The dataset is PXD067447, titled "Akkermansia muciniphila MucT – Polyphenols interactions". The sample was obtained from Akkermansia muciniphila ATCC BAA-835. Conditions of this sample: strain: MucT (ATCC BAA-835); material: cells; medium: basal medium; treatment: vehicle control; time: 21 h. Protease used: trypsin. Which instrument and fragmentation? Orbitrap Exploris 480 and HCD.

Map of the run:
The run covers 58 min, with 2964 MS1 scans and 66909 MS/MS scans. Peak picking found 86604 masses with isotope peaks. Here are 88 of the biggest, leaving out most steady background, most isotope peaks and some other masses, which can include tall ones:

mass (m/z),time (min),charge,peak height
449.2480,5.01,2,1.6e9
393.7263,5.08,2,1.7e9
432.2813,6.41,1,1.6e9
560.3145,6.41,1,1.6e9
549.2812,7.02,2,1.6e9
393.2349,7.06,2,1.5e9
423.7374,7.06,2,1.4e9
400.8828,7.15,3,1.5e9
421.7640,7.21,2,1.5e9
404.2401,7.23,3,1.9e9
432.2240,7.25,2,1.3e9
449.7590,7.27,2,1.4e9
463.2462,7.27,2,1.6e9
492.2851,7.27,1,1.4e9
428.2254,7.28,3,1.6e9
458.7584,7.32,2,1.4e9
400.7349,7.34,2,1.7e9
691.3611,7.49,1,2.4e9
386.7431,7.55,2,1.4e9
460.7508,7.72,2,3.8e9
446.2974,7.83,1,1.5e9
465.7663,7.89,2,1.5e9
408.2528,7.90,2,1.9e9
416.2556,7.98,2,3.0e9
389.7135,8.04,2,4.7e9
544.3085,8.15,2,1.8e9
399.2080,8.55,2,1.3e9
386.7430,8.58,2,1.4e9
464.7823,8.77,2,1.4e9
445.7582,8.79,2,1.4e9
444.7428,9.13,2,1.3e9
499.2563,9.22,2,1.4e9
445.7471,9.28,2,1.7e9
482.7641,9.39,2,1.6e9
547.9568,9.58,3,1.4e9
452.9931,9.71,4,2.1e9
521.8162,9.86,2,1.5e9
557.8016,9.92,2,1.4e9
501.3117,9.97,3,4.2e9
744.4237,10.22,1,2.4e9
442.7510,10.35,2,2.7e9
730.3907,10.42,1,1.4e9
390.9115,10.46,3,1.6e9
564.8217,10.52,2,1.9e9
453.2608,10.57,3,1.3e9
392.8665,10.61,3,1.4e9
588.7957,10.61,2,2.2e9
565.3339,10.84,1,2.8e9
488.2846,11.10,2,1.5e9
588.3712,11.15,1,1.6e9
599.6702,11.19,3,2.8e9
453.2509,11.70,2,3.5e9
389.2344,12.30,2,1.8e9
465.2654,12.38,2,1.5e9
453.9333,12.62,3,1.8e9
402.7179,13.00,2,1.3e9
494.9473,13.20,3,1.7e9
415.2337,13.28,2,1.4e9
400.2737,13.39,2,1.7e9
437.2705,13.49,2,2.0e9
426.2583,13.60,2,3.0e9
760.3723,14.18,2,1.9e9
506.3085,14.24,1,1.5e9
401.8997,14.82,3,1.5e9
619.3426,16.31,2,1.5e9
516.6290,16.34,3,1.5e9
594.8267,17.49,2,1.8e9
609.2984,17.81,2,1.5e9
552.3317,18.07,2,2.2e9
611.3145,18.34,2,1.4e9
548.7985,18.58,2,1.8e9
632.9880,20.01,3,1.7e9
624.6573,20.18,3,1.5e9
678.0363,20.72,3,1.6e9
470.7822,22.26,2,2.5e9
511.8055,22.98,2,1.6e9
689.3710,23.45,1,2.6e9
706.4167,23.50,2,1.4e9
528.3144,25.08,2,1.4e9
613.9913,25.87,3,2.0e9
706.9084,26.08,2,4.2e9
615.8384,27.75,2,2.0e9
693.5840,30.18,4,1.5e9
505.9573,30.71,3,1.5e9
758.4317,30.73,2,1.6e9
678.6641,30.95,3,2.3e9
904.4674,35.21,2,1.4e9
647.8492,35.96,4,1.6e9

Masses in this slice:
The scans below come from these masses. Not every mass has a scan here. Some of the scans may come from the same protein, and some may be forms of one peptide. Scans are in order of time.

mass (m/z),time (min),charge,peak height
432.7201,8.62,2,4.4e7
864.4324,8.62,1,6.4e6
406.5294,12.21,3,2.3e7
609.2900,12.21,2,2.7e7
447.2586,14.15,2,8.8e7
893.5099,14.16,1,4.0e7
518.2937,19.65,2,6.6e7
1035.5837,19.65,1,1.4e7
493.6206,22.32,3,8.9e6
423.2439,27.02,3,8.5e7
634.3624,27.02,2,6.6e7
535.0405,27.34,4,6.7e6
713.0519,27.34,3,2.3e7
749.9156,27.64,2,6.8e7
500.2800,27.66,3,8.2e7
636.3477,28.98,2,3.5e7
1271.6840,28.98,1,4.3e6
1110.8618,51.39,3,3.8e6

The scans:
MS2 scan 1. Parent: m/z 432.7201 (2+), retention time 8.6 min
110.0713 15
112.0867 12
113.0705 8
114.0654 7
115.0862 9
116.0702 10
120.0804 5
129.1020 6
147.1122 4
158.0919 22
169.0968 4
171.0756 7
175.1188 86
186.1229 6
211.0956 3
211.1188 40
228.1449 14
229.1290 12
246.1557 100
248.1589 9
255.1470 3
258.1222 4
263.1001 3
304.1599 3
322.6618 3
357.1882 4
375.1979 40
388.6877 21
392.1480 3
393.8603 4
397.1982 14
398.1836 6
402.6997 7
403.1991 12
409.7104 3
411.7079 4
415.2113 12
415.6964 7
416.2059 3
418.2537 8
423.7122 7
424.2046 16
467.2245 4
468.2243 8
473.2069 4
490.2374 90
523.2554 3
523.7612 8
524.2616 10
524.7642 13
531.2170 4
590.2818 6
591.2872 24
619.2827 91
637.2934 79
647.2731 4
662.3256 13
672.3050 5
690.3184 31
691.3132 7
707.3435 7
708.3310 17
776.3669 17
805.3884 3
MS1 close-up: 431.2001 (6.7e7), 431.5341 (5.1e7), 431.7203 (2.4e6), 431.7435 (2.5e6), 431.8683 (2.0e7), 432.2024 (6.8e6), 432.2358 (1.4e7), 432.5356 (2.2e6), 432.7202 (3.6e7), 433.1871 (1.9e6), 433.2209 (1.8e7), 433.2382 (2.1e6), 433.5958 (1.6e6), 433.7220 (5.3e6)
Putative peptide: ARFDEAR
Reliability: 99%
Peak annotations: 112.0867 -> immonium R-NH3, 120.0804 -> immonium F, 158.0919 -> y1-NH3, 175.1188 -> y1, 211.1188 -> b2-NH3, 228.1449 -> b2, 229.1290 -> y2-NH3, 246.1557 -> y2, 263.1001 -> internal FD, 357.1882 -> y3-H2O, 375.1979 -> y3, 388.6877 -> y6-NH3^2+, 397.1982 -> y6^2+, 423.7122 -> p-H2O^2+, 424.2046 -> p-NH3^2+, 490.2374 -> b4, 591.2872 -> a5, 619.2827 -> b5, 637.2934 -> y5, 662.3256 -> a6, 672.3050 -> b6-H2O, 690.3184 -> b6, 776.3669 -> y6-NH3

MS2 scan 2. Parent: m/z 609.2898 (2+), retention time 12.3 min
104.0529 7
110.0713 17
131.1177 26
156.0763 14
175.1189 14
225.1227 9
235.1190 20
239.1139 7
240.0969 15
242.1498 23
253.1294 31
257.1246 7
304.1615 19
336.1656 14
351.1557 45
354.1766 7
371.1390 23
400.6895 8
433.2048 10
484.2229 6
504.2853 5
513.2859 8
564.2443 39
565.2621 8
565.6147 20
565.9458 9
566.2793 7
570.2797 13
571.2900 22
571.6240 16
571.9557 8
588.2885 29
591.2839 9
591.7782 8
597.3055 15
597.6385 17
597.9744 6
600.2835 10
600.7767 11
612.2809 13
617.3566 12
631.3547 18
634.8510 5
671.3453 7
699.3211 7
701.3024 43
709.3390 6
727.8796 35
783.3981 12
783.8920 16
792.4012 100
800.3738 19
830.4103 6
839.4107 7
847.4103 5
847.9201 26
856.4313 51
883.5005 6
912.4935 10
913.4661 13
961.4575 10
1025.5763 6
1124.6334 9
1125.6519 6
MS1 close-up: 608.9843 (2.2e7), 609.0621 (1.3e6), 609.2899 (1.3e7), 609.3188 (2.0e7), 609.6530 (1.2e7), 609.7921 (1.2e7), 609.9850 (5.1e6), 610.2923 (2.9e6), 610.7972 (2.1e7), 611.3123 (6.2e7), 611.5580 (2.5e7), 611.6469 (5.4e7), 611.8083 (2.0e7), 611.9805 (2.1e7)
Putative peptide: QQMLEPHTPH
Reliability: 99%
Peak annotations: 104.0529 -> immonium M, 110.0713 -> immonium H, 156.0763 -> y1, 235.1190 -> y2-H2O, 239.1139 -> b2-H2O, 240.0969 -> b2-NH3, 253.1294 -> y2, 257.1246 -> b2, 336.1656 -> y3-H2O, 354.1766 -> y3, 371.1390 -> b3-NH3, 484.2229 -> b4-NH3, 570.2797 -> y5-H2O, 588.2885 -> y5, 600.2835 -> p-H2O^2+, 600.7767 -> p-NH3^2+, 612.2809 -> b5-H2O, 699.3211 -> y6-H2O, 709.3390 -> b6-H2O, 830.4103 -> y7, 961.4575 -> y8
Probably co-isolated: LQEGERAKLVHMEER, charge 3, m/z 608.98; its peaks: 175.1189 -> y1, 242.1498 -> b2, 304.1615 -> y2, 433.2048 -> y3, 564.2443 -> y4, 701.3024 -> y5, 800.3738 -> y6, 912.4935 -> b8, 1025.5763 -> b9

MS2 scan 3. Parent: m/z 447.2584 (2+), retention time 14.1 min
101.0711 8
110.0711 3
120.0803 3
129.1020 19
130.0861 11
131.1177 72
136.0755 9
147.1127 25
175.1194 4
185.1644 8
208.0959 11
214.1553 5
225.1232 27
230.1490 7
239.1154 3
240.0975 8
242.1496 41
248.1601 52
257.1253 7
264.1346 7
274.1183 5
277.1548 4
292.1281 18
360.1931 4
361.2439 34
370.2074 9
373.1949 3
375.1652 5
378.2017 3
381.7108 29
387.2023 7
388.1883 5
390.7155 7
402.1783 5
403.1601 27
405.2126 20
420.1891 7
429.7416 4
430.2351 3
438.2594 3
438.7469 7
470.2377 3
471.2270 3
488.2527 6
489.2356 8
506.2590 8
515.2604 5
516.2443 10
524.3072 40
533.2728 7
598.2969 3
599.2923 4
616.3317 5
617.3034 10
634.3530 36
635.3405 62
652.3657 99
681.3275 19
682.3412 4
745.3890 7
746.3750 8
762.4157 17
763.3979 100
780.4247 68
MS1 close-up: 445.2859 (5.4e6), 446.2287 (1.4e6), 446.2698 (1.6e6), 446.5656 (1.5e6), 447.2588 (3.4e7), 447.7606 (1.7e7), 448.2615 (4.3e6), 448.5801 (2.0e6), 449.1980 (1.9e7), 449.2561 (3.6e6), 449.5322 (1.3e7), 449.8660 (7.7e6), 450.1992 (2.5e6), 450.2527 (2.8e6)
Putative peptide: LQQYLTK
Reliability: 99%
Peak annotations: 101.0711 -> immonium Q, 129.1020 -> y1-H2O, 130.0861 -> y1-NH3, 136.0755 -> immonium Y, 147.1127 -> y1, 214.1553 -> a2, 225.1232 -> b2-NH3, 230.1490 -> y2-H2O, 242.1496 -> b2, 248.1601 -> y2, 257.1253 -> internal QQ, 264.1346 -> internal QY-CO, 277.1548 -> internal YL, 292.1281 -> internal QY, 360.1931 -> internal YLT-H2O, 361.2439 -> y3, 370.2074 -> b3, 378.2017 -> internal YLT, 381.7108 -> y6-H2O^2+, 390.7155 -> y6^2+, 405.2126 -> internal QYL, 420.1891 -> internal QQY, 438.7469 -> p-NH3^2+, 506.2590 -> internal QYLT, 515.2604 -> b4-H2O, 516.2443 -> b4-NH3, 524.3072 -> y4, 533.2728 -> b4, 634.3530 -> y5-H2O, 635.3405 -> y5-NH3, 652.3657 -> y5, 762.4157 -> y6-H2O, 763.3979 -> y6-NH3, 780.4247 -> y6

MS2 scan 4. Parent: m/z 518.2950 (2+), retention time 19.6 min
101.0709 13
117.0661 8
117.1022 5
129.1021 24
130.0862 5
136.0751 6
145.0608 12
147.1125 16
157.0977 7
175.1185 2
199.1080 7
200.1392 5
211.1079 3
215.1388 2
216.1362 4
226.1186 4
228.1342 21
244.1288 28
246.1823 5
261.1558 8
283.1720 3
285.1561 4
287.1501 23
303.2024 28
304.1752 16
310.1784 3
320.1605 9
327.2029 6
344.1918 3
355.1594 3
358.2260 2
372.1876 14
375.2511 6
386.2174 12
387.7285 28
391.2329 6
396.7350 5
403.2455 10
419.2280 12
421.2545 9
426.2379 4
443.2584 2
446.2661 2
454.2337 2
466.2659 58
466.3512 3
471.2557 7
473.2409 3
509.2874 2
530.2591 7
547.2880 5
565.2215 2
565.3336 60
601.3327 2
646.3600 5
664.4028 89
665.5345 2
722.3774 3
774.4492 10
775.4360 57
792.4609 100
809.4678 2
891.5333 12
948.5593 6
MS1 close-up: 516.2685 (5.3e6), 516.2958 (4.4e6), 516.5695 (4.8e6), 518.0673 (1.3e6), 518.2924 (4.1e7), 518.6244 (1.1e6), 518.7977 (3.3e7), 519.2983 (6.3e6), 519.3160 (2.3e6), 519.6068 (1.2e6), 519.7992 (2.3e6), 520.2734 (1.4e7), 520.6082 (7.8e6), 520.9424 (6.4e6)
Putative peptide: SGVQVVYGVK
Reliability: 99%
Peak annotations: 101.0709 -> immonium Q, 117.0661 -> a2, 129.1021 -> y1-H2O, 130.0862 -> y1-NH3, 136.0751 -> immonium Y, 145.0608 -> b2, 147.1125 -> y1, 157.0977 -> internal GV, 200.1392 -> internal VQ-CO, 216.1362 -> a3, 226.1186 -> b3-H2O, 228.1342 -> internal VQ, 244.1288 -> b3, 246.1823 -> y2, 283.1720 -> y5^2+, 285.1561 -> internal GVQ, 303.2024 -> y3, 320.1605 -> internal VYG, 327.2029 -> internal VQV, 344.1918 -> a4, 355.1594 -> b4-NH3, 372.1876 -> b4, 396.7350 -> y7^2+, 419.2280 -> internal VVYG, 443.2584 -> a5, 446.2661 -> y8^2+, 454.2337 -> b5-NH3, 466.2659 -> y4, 471.2557 -> b5, 509.2874 -> p-H2O^2+, 565.3336 -> y5, 664.4028 -> y6, 775.4360 -> y7-NH3, 792.4609 -> y7, 891.5333 -> y8, 948.5593 -> y9

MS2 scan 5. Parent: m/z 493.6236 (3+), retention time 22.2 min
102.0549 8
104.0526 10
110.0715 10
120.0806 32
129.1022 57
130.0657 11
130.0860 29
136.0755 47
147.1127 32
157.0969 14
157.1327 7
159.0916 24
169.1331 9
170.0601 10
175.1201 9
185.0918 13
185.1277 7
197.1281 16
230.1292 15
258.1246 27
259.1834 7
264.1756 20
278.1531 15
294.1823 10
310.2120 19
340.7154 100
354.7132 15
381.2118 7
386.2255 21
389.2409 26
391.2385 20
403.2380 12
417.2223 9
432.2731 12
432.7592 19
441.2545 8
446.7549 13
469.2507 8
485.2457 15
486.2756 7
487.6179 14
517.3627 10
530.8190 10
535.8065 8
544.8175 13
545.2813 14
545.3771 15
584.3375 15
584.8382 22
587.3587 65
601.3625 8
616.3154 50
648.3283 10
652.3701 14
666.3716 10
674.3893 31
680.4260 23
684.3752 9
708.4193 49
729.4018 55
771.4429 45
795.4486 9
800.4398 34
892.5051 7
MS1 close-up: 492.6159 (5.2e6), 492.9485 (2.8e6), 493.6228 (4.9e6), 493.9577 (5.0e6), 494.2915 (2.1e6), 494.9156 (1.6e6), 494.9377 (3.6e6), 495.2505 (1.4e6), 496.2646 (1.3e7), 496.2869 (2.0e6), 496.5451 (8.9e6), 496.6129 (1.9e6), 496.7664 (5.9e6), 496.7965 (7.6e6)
Putative peptide: FRKLYPSPVLMK
Reliability: 99%
Peak annotations: 104.0526 -> immonium M, 120.0806 -> immonium F, 129.1022 -> y1-H2O, 130.0860 -> y1-NH3, 136.0755 -> immonium Y, 147.1127 -> y1, 157.0969 -> internal PS-CO, 169.1331 -> internal PV-CO, 185.0918 -> internal PS, 197.1281 -> internal PV, 264.1756 -> b4-H2O^2+, 278.1531 -> y2, 294.1823 -> y5^2+, 310.2120 -> internal PVL, 354.7132 -> b5^2+, 381.2118 -> internal PSPV, 386.2255 -> y7^2+, 391.2385 -> y3, 403.2380 -> b6^2+, 432.2731 -> b3, 441.2545 -> internal PVLM, 446.7549 -> b7^2+, 486.2756 -> b8-H2O^2+, 487.6179 -> p-H2O^3+, 535.8065 -> b9-H2O^2+, 544.8175 -> b9^2+, 587.3587 -> y5, 601.3625 -> b10^2+, 674.3893 -> y6, 680.4260 -> a5, 708.4193 -> b5, 771.4429 -> y7, 892.5051 -> b7

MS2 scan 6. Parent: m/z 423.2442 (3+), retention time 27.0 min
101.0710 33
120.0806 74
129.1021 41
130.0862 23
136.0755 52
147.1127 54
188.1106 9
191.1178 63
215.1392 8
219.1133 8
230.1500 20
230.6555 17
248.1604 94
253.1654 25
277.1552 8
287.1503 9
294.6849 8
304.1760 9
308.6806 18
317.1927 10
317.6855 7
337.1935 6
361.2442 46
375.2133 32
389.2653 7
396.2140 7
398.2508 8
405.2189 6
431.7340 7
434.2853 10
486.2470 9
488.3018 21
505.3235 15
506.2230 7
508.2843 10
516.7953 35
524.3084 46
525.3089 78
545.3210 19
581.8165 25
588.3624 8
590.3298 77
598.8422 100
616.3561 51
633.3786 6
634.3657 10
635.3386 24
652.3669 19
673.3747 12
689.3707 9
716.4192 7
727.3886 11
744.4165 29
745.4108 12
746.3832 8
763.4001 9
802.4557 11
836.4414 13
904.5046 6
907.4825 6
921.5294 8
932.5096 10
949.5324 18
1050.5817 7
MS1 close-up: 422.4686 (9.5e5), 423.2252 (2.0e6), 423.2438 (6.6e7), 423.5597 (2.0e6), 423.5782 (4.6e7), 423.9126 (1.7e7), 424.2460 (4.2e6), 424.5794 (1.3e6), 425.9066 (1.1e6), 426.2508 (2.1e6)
Compared with scan 3, this peptide measures about 374.21 Da heavier. Recurring here: scan 3's y1, y2, y3, y4 and y5. Shifted by that mass: that scan's b2 to 616.3561 (b5 here), b3 to 744.4165 (b6 here), b4 to 907.4825 (b7 here).
Putative peptide: AFRLQQYLTK
Reliability: 99%
Peak annotations: 101.0710 -> immonium Q, 120.0806 -> immonium F, 129.1021 -> y1-H2O, 130.0862 -> y1-NH3, 136.0755 -> immonium Y, 147.1127 -> y1, 188.1106 -> b3^2+, 191.1178 -> a2, 215.1392 -> internal LT, 219.1133 -> b2, 230.1500 -> y2-H2O, 248.1604 -> y2, 277.1552 -> internal YL, 304.1760 -> internal FR, 308.6806 -> b5^2+, 317.6855 -> y5-H2O^2+, 361.2442 -> y3, 375.2133 -> b3, 398.2508 -> internal RLQ, 488.3018 -> b4, 516.7953 -> y8-NH3^2+, 524.3084 -> y4, 525.3089 -> y8^2+, 545.3210 -> internal FRLQ, 588.3624 -> a5, 590.3298 -> y9-NH3^2+, 598.8422 -> y9^2+, 616.3561 -> b5, 634.3657 -> p^2+, 635.3386 -> y5-NH3, 652.3669 -> y5, 716.4192 -> a6, 727.3886 -> b6-NH3, 744.4165 -> b6, 763.4001 -> y6-NH3, 907.4825 -> b7

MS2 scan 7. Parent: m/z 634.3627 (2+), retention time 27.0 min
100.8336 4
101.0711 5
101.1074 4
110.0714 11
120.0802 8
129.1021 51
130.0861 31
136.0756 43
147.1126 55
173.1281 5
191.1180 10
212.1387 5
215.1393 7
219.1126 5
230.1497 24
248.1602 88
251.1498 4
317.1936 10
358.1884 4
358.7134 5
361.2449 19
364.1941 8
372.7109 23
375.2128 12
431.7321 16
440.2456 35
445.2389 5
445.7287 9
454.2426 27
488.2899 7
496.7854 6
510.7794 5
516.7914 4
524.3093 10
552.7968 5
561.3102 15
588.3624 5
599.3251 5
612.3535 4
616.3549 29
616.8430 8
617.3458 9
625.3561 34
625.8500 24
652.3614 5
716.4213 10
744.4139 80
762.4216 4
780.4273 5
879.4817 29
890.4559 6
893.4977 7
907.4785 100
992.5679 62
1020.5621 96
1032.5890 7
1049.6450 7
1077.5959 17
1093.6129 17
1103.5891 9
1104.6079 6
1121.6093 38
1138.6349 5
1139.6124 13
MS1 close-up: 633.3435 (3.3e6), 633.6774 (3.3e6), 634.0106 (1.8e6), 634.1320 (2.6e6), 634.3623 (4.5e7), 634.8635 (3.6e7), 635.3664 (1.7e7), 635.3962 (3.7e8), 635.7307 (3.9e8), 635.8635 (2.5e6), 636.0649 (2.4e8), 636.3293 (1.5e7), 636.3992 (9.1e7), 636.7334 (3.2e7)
Same neutral mass as scan 6, at another charge and at about the same time. Shared peaks include scan 6's b5, b6, b7, y1, y2, y3, y4 and y5.
Putative peptide: AFRLQQYLTK
Reliability: 99%
Peak annotations: 101.0711 -> immonium Q, 101.1074 -> immonium K, 120.0802 -> immonium F, 129.1021 -> y1-H2O, 130.0861 -> y1-NH3, 136.0756 -> immonium Y, 147.1126 -> y1, 191.1180 -> a2, 215.1393 -> internal LT, 219.1126 -> b2, 230.1497 -> y2-H2O, 248.1602 -> y2, 358.1884 -> b3-NH3, 361.2449 -> y3, 364.1941 -> b6-NH3^2+, 372.7109 -> b6^2+, 375.2128 -> b3, 445.2389 -> b7-H2O^2+, 445.7287 -> b7-NH3^2+, 454.2426 -> b7^2+, 510.7794 -> b8^2+, 516.7914 -> y8-NH3^2+, 524.3093 -> y4, 552.7968 -> b9-NH3^2+, 561.3102 -> b9^2+, 588.3624 -> a5, 599.3251 -> b5-NH3, 616.3549 -> b5, 625.3561 -> p-H2O^2+, 625.8500 -> p-NH3^2+, 652.3614 -> y5, 716.4213 -> a6, 744.4139 -> b6, 762.4216 -> y6-H2O, 780.4273 -> y6, 879.4817 -> a7, 890.4559 -> b7-NH3, 893.4977 -> y7, 907.4785 -> b7, 992.5679 -> a8, 1020.5621 -> b8, 1032.5890 -> y8-NH3, 1093.6129 -> a9, 1103.5891 -> b9-H2O, 1121.6093 -> b9

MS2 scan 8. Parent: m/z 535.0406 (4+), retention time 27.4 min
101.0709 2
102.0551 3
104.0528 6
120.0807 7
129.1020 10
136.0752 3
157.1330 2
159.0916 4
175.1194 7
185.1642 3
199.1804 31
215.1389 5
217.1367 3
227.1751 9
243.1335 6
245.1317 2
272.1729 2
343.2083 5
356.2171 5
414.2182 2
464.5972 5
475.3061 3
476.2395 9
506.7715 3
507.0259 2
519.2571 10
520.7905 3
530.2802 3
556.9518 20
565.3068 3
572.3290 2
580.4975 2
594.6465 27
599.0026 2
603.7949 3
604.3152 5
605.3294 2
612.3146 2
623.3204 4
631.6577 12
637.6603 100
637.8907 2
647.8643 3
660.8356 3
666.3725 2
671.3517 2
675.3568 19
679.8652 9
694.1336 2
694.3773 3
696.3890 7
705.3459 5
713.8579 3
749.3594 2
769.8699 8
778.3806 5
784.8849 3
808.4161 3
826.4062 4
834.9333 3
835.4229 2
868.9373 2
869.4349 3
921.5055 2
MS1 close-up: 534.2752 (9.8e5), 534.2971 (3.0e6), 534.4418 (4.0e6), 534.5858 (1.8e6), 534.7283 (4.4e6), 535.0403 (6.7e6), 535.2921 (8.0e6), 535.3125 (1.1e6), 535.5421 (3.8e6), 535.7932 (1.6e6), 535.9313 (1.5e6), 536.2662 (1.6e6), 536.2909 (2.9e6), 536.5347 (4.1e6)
Putative peptide: LIELIEGEAERARQGEPAR
Reliability: 99%
Peak annotations: 101.0709 -> immonium Q, 102.0551 -> immonium E, 175.1194 -> y1, 199.1804 -> a2, 215.1389 -> internal IE-CO, 227.1751 -> b2, 243.1335 -> internal IE, 343.2083 -> y3, 356.2171 -> b3, 414.2182 -> y11^3+, 476.2395 -> y13^3+, 506.7715 -> y18^4+, 507.0259 -> y18^4+ isotope, 519.2571 -> y14^3+, 520.7905 -> y9^2+, 556.9518 -> y15^3+, 594.6465 -> y16^3+, 612.3146 -> y11-NH3^2+, 637.6603 -> y17^3+, 675.3568 -> y18^3+, 705.3459 -> y13-NH3^2+, 713.8579 -> y13^2+, 769.8699 -> y14-NH3^2+, 778.3806 -> y14^2+, 826.4062 -> y15-NH3^2+, 834.9333 -> y15^2+

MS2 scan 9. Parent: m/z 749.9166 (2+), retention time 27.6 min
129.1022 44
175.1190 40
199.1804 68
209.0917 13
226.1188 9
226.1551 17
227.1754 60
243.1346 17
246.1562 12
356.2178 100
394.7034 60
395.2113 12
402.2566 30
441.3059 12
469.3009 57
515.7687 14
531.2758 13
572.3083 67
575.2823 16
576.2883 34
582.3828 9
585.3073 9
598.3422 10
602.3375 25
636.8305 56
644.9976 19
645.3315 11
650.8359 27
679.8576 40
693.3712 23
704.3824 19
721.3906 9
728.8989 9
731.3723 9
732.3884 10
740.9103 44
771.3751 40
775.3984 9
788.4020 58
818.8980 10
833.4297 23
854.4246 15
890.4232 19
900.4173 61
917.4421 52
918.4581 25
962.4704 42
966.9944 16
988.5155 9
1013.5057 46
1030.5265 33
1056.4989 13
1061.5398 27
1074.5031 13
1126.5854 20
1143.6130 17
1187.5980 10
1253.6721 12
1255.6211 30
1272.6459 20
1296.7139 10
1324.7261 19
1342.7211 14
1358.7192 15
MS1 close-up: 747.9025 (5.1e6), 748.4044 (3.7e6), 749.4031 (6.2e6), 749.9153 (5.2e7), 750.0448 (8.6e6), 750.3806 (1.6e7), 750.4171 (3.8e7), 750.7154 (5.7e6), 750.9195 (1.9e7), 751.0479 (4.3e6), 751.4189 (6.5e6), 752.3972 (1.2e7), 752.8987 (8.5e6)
Relative to scan 8, the neutral mass is about 638.31 Da lighter. Shared peaks include that scan's b2, b3 and y1. Moved by the same mass, divided by the ion's charge: scan 8's y13^2+ to 394.7034 (y7^2+ here), y15^2+ to 515.7687 (y9^2+ here).
Putative peptide: LIELIEGEAERAR
Reliability: 99%
Peak annotations: 175.1190 -> y1, 199.1804 -> a2, 227.1754 -> b2, 243.1346 -> internal IE, 246.1562 -> y2, 356.2178 -> b3, 394.7034 -> y7^2+, 402.2566 -> y3, 441.3059 -> a4, 469.3009 -> b4, 515.7687 -> y9^2+, 572.3083 -> y10^2+, 582.3828 -> b5, 585.3073 -> y5-NH3, 602.3375 -> y5, 636.8305 -> y11^2+, 693.3712 -> y12^2+, 731.3723 -> y6, 740.9103 -> p-H2O^2+, 771.3751 -> y7-NH3, 788.4020 -> y7, 900.4173 -> y8-NH3, 917.4421 -> y8, 1013.5057 -> y9-NH3, 1030.5265 -> y9, 1126.5854 -> y10-NH3, 1143.6130 -> y10, 1253.6721 -> b11, 1255.6211 -> y11-NH3, 1272.6459 -> y11
Probably co-isolated: SDLPKAYDPSLVEEKWQSR, charge 3, m/z 750.05; its peaks: 576.2883 -> y4, 704.3824 -> y5, 775.3984 -> b7, 833.4297 -> y6, 890.4232 -> b8, 962.4704 -> y7, 1061.5398 -> y8, 1074.5031 -> b10, 1187.5980 -> b11

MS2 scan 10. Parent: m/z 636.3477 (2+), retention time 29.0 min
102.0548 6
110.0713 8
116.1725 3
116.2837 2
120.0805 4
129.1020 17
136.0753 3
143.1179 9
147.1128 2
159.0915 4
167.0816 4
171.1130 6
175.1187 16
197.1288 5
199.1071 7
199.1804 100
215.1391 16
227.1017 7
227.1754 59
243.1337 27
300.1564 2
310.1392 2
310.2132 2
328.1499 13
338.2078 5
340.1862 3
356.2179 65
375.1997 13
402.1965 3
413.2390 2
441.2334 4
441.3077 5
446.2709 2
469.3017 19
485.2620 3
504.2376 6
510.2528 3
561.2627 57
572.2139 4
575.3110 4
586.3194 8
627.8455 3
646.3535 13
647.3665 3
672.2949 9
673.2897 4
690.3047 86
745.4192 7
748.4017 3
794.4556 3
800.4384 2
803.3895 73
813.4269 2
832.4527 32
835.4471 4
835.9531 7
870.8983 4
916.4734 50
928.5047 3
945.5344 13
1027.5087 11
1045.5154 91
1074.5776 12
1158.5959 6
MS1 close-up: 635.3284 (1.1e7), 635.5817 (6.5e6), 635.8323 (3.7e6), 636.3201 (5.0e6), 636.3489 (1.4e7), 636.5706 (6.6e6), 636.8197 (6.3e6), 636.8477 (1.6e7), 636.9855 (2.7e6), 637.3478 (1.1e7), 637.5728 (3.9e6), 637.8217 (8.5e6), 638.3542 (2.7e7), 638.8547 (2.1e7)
Relative to scan 9, this peptide measures about 227.14 Da lighter. Shared peaks include that scan's b2, b3, b4 and y1. Shifted by that mass: scan 9's y5 to 375.1997 (y3 here), y6 to 504.2376 (y4 here), y7 to 561.2627 (y5 here), y8 to 690.3047 (y6 here), y9 to 803.3895 (y7 here).
Putative peptide: LIELIEGEAER
Reliability: 99%
Peak annotations: 102.0548 -> immonium E, 175.1187 -> y1, 199.1804 -> a2, 215.1391 -> internal IE-CO, 227.1754 -> b2, 243.1337 -> internal IE, 300.1564 -> internal IEG, 338.2078 -> b3-H2O, 356.2179 -> b3, 375.1997 -> y3, 402.1965 -> y7^2+, 413.2390 -> internal LIEG, 441.3077 -> a4, 469.3017 -> b4, 485.2620 -> internal ELIE, 504.2376 -> y4, 561.2627 -> y5, 672.2949 -> y6-H2O, 690.3047 -> y6, 803.3895 -> y7, 916.4734 -> y8, 1027.5087 -> y9-H2O, 1045.5154 -> y9, 1158.5959 -> y10

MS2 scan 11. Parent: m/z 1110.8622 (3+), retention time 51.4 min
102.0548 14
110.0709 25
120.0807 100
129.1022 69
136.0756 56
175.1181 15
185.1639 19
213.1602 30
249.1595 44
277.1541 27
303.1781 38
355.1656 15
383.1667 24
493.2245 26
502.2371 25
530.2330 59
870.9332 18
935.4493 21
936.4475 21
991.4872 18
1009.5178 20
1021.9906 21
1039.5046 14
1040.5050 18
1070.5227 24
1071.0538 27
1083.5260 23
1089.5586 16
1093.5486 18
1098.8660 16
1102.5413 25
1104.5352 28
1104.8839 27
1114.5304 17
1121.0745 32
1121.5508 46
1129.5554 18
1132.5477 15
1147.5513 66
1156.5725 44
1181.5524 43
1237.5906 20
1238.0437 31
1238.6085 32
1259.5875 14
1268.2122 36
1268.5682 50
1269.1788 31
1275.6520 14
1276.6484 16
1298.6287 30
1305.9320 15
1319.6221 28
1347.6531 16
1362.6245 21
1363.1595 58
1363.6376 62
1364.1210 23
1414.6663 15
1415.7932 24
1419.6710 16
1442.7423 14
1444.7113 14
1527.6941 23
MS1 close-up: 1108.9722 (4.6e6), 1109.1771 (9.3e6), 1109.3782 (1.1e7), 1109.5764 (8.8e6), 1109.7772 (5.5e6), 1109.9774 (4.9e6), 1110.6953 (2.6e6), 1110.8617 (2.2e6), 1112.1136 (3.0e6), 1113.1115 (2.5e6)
Putative peptide: IYTDISYLTCDDQLGADASQFFNSVTGRTK with an M+1 precursor
Reliability: 50%
Peak annotations: 120.0807 -> immonium F, 129.1022 -> y1-H2O, 136.0756 -> immonium Y, 249.1595 -> a2, 277.1541 -> b2, 493.2245 -> b4, 1070.5227 -> b9, 1104.5352 -> p-H2O^3+, 1237.5906 -> y23^2+, 1362.6245 -> y25^2+, 1442.7423 -> y13

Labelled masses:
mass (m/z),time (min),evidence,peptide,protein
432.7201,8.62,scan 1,ARFDEAR,ppk
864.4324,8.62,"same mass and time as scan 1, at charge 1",ARFDEAR,ppk
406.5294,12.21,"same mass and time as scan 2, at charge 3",QQMLEPHTPH,ppk
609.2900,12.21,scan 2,QQMLEPHTPH,ppk
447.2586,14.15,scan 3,LQQYLTK,ppk
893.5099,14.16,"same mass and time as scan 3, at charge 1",LQQYLTK,ppk
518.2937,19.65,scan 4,SGVQVVYGVK,ppk
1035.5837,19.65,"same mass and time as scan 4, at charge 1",SGVQVVYGVK,ppk
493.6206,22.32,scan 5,FRKLYPSPVLMK,ppk
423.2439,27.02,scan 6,AFRLQQYLTK,ppk
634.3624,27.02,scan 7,AFRLQQYLTK,ppk
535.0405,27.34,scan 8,LIELIEGEAERARQGEPAR,ppk
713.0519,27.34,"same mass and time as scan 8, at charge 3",LIELIEGEAERARQGEPAR,ppk
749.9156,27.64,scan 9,LIELIEGEAERAR,ppk
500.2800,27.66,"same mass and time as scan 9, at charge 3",LIELIEGEAERAR,ppk
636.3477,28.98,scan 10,LIELIEGEAER,ppk
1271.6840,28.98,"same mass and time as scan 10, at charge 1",LIELIEGEAER,ppk
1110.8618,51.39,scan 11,IYTDISYLTCDDQLGADASQFFNSVTGRTK with an M+1 precursor (uncertain),"ppk, if the peptide is right"

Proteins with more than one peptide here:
- Scans 1, 2, 3, 4, 5, 6, 7, 8, 9 and 10: 9 peptides of Polyphosphate kinase (ppk, B2UQN5). These scans cover residues 396-402, 413-422, 492-503, 506-524, 663-672 and 686-695 of its 695 residues. Scan 11 may belong here too.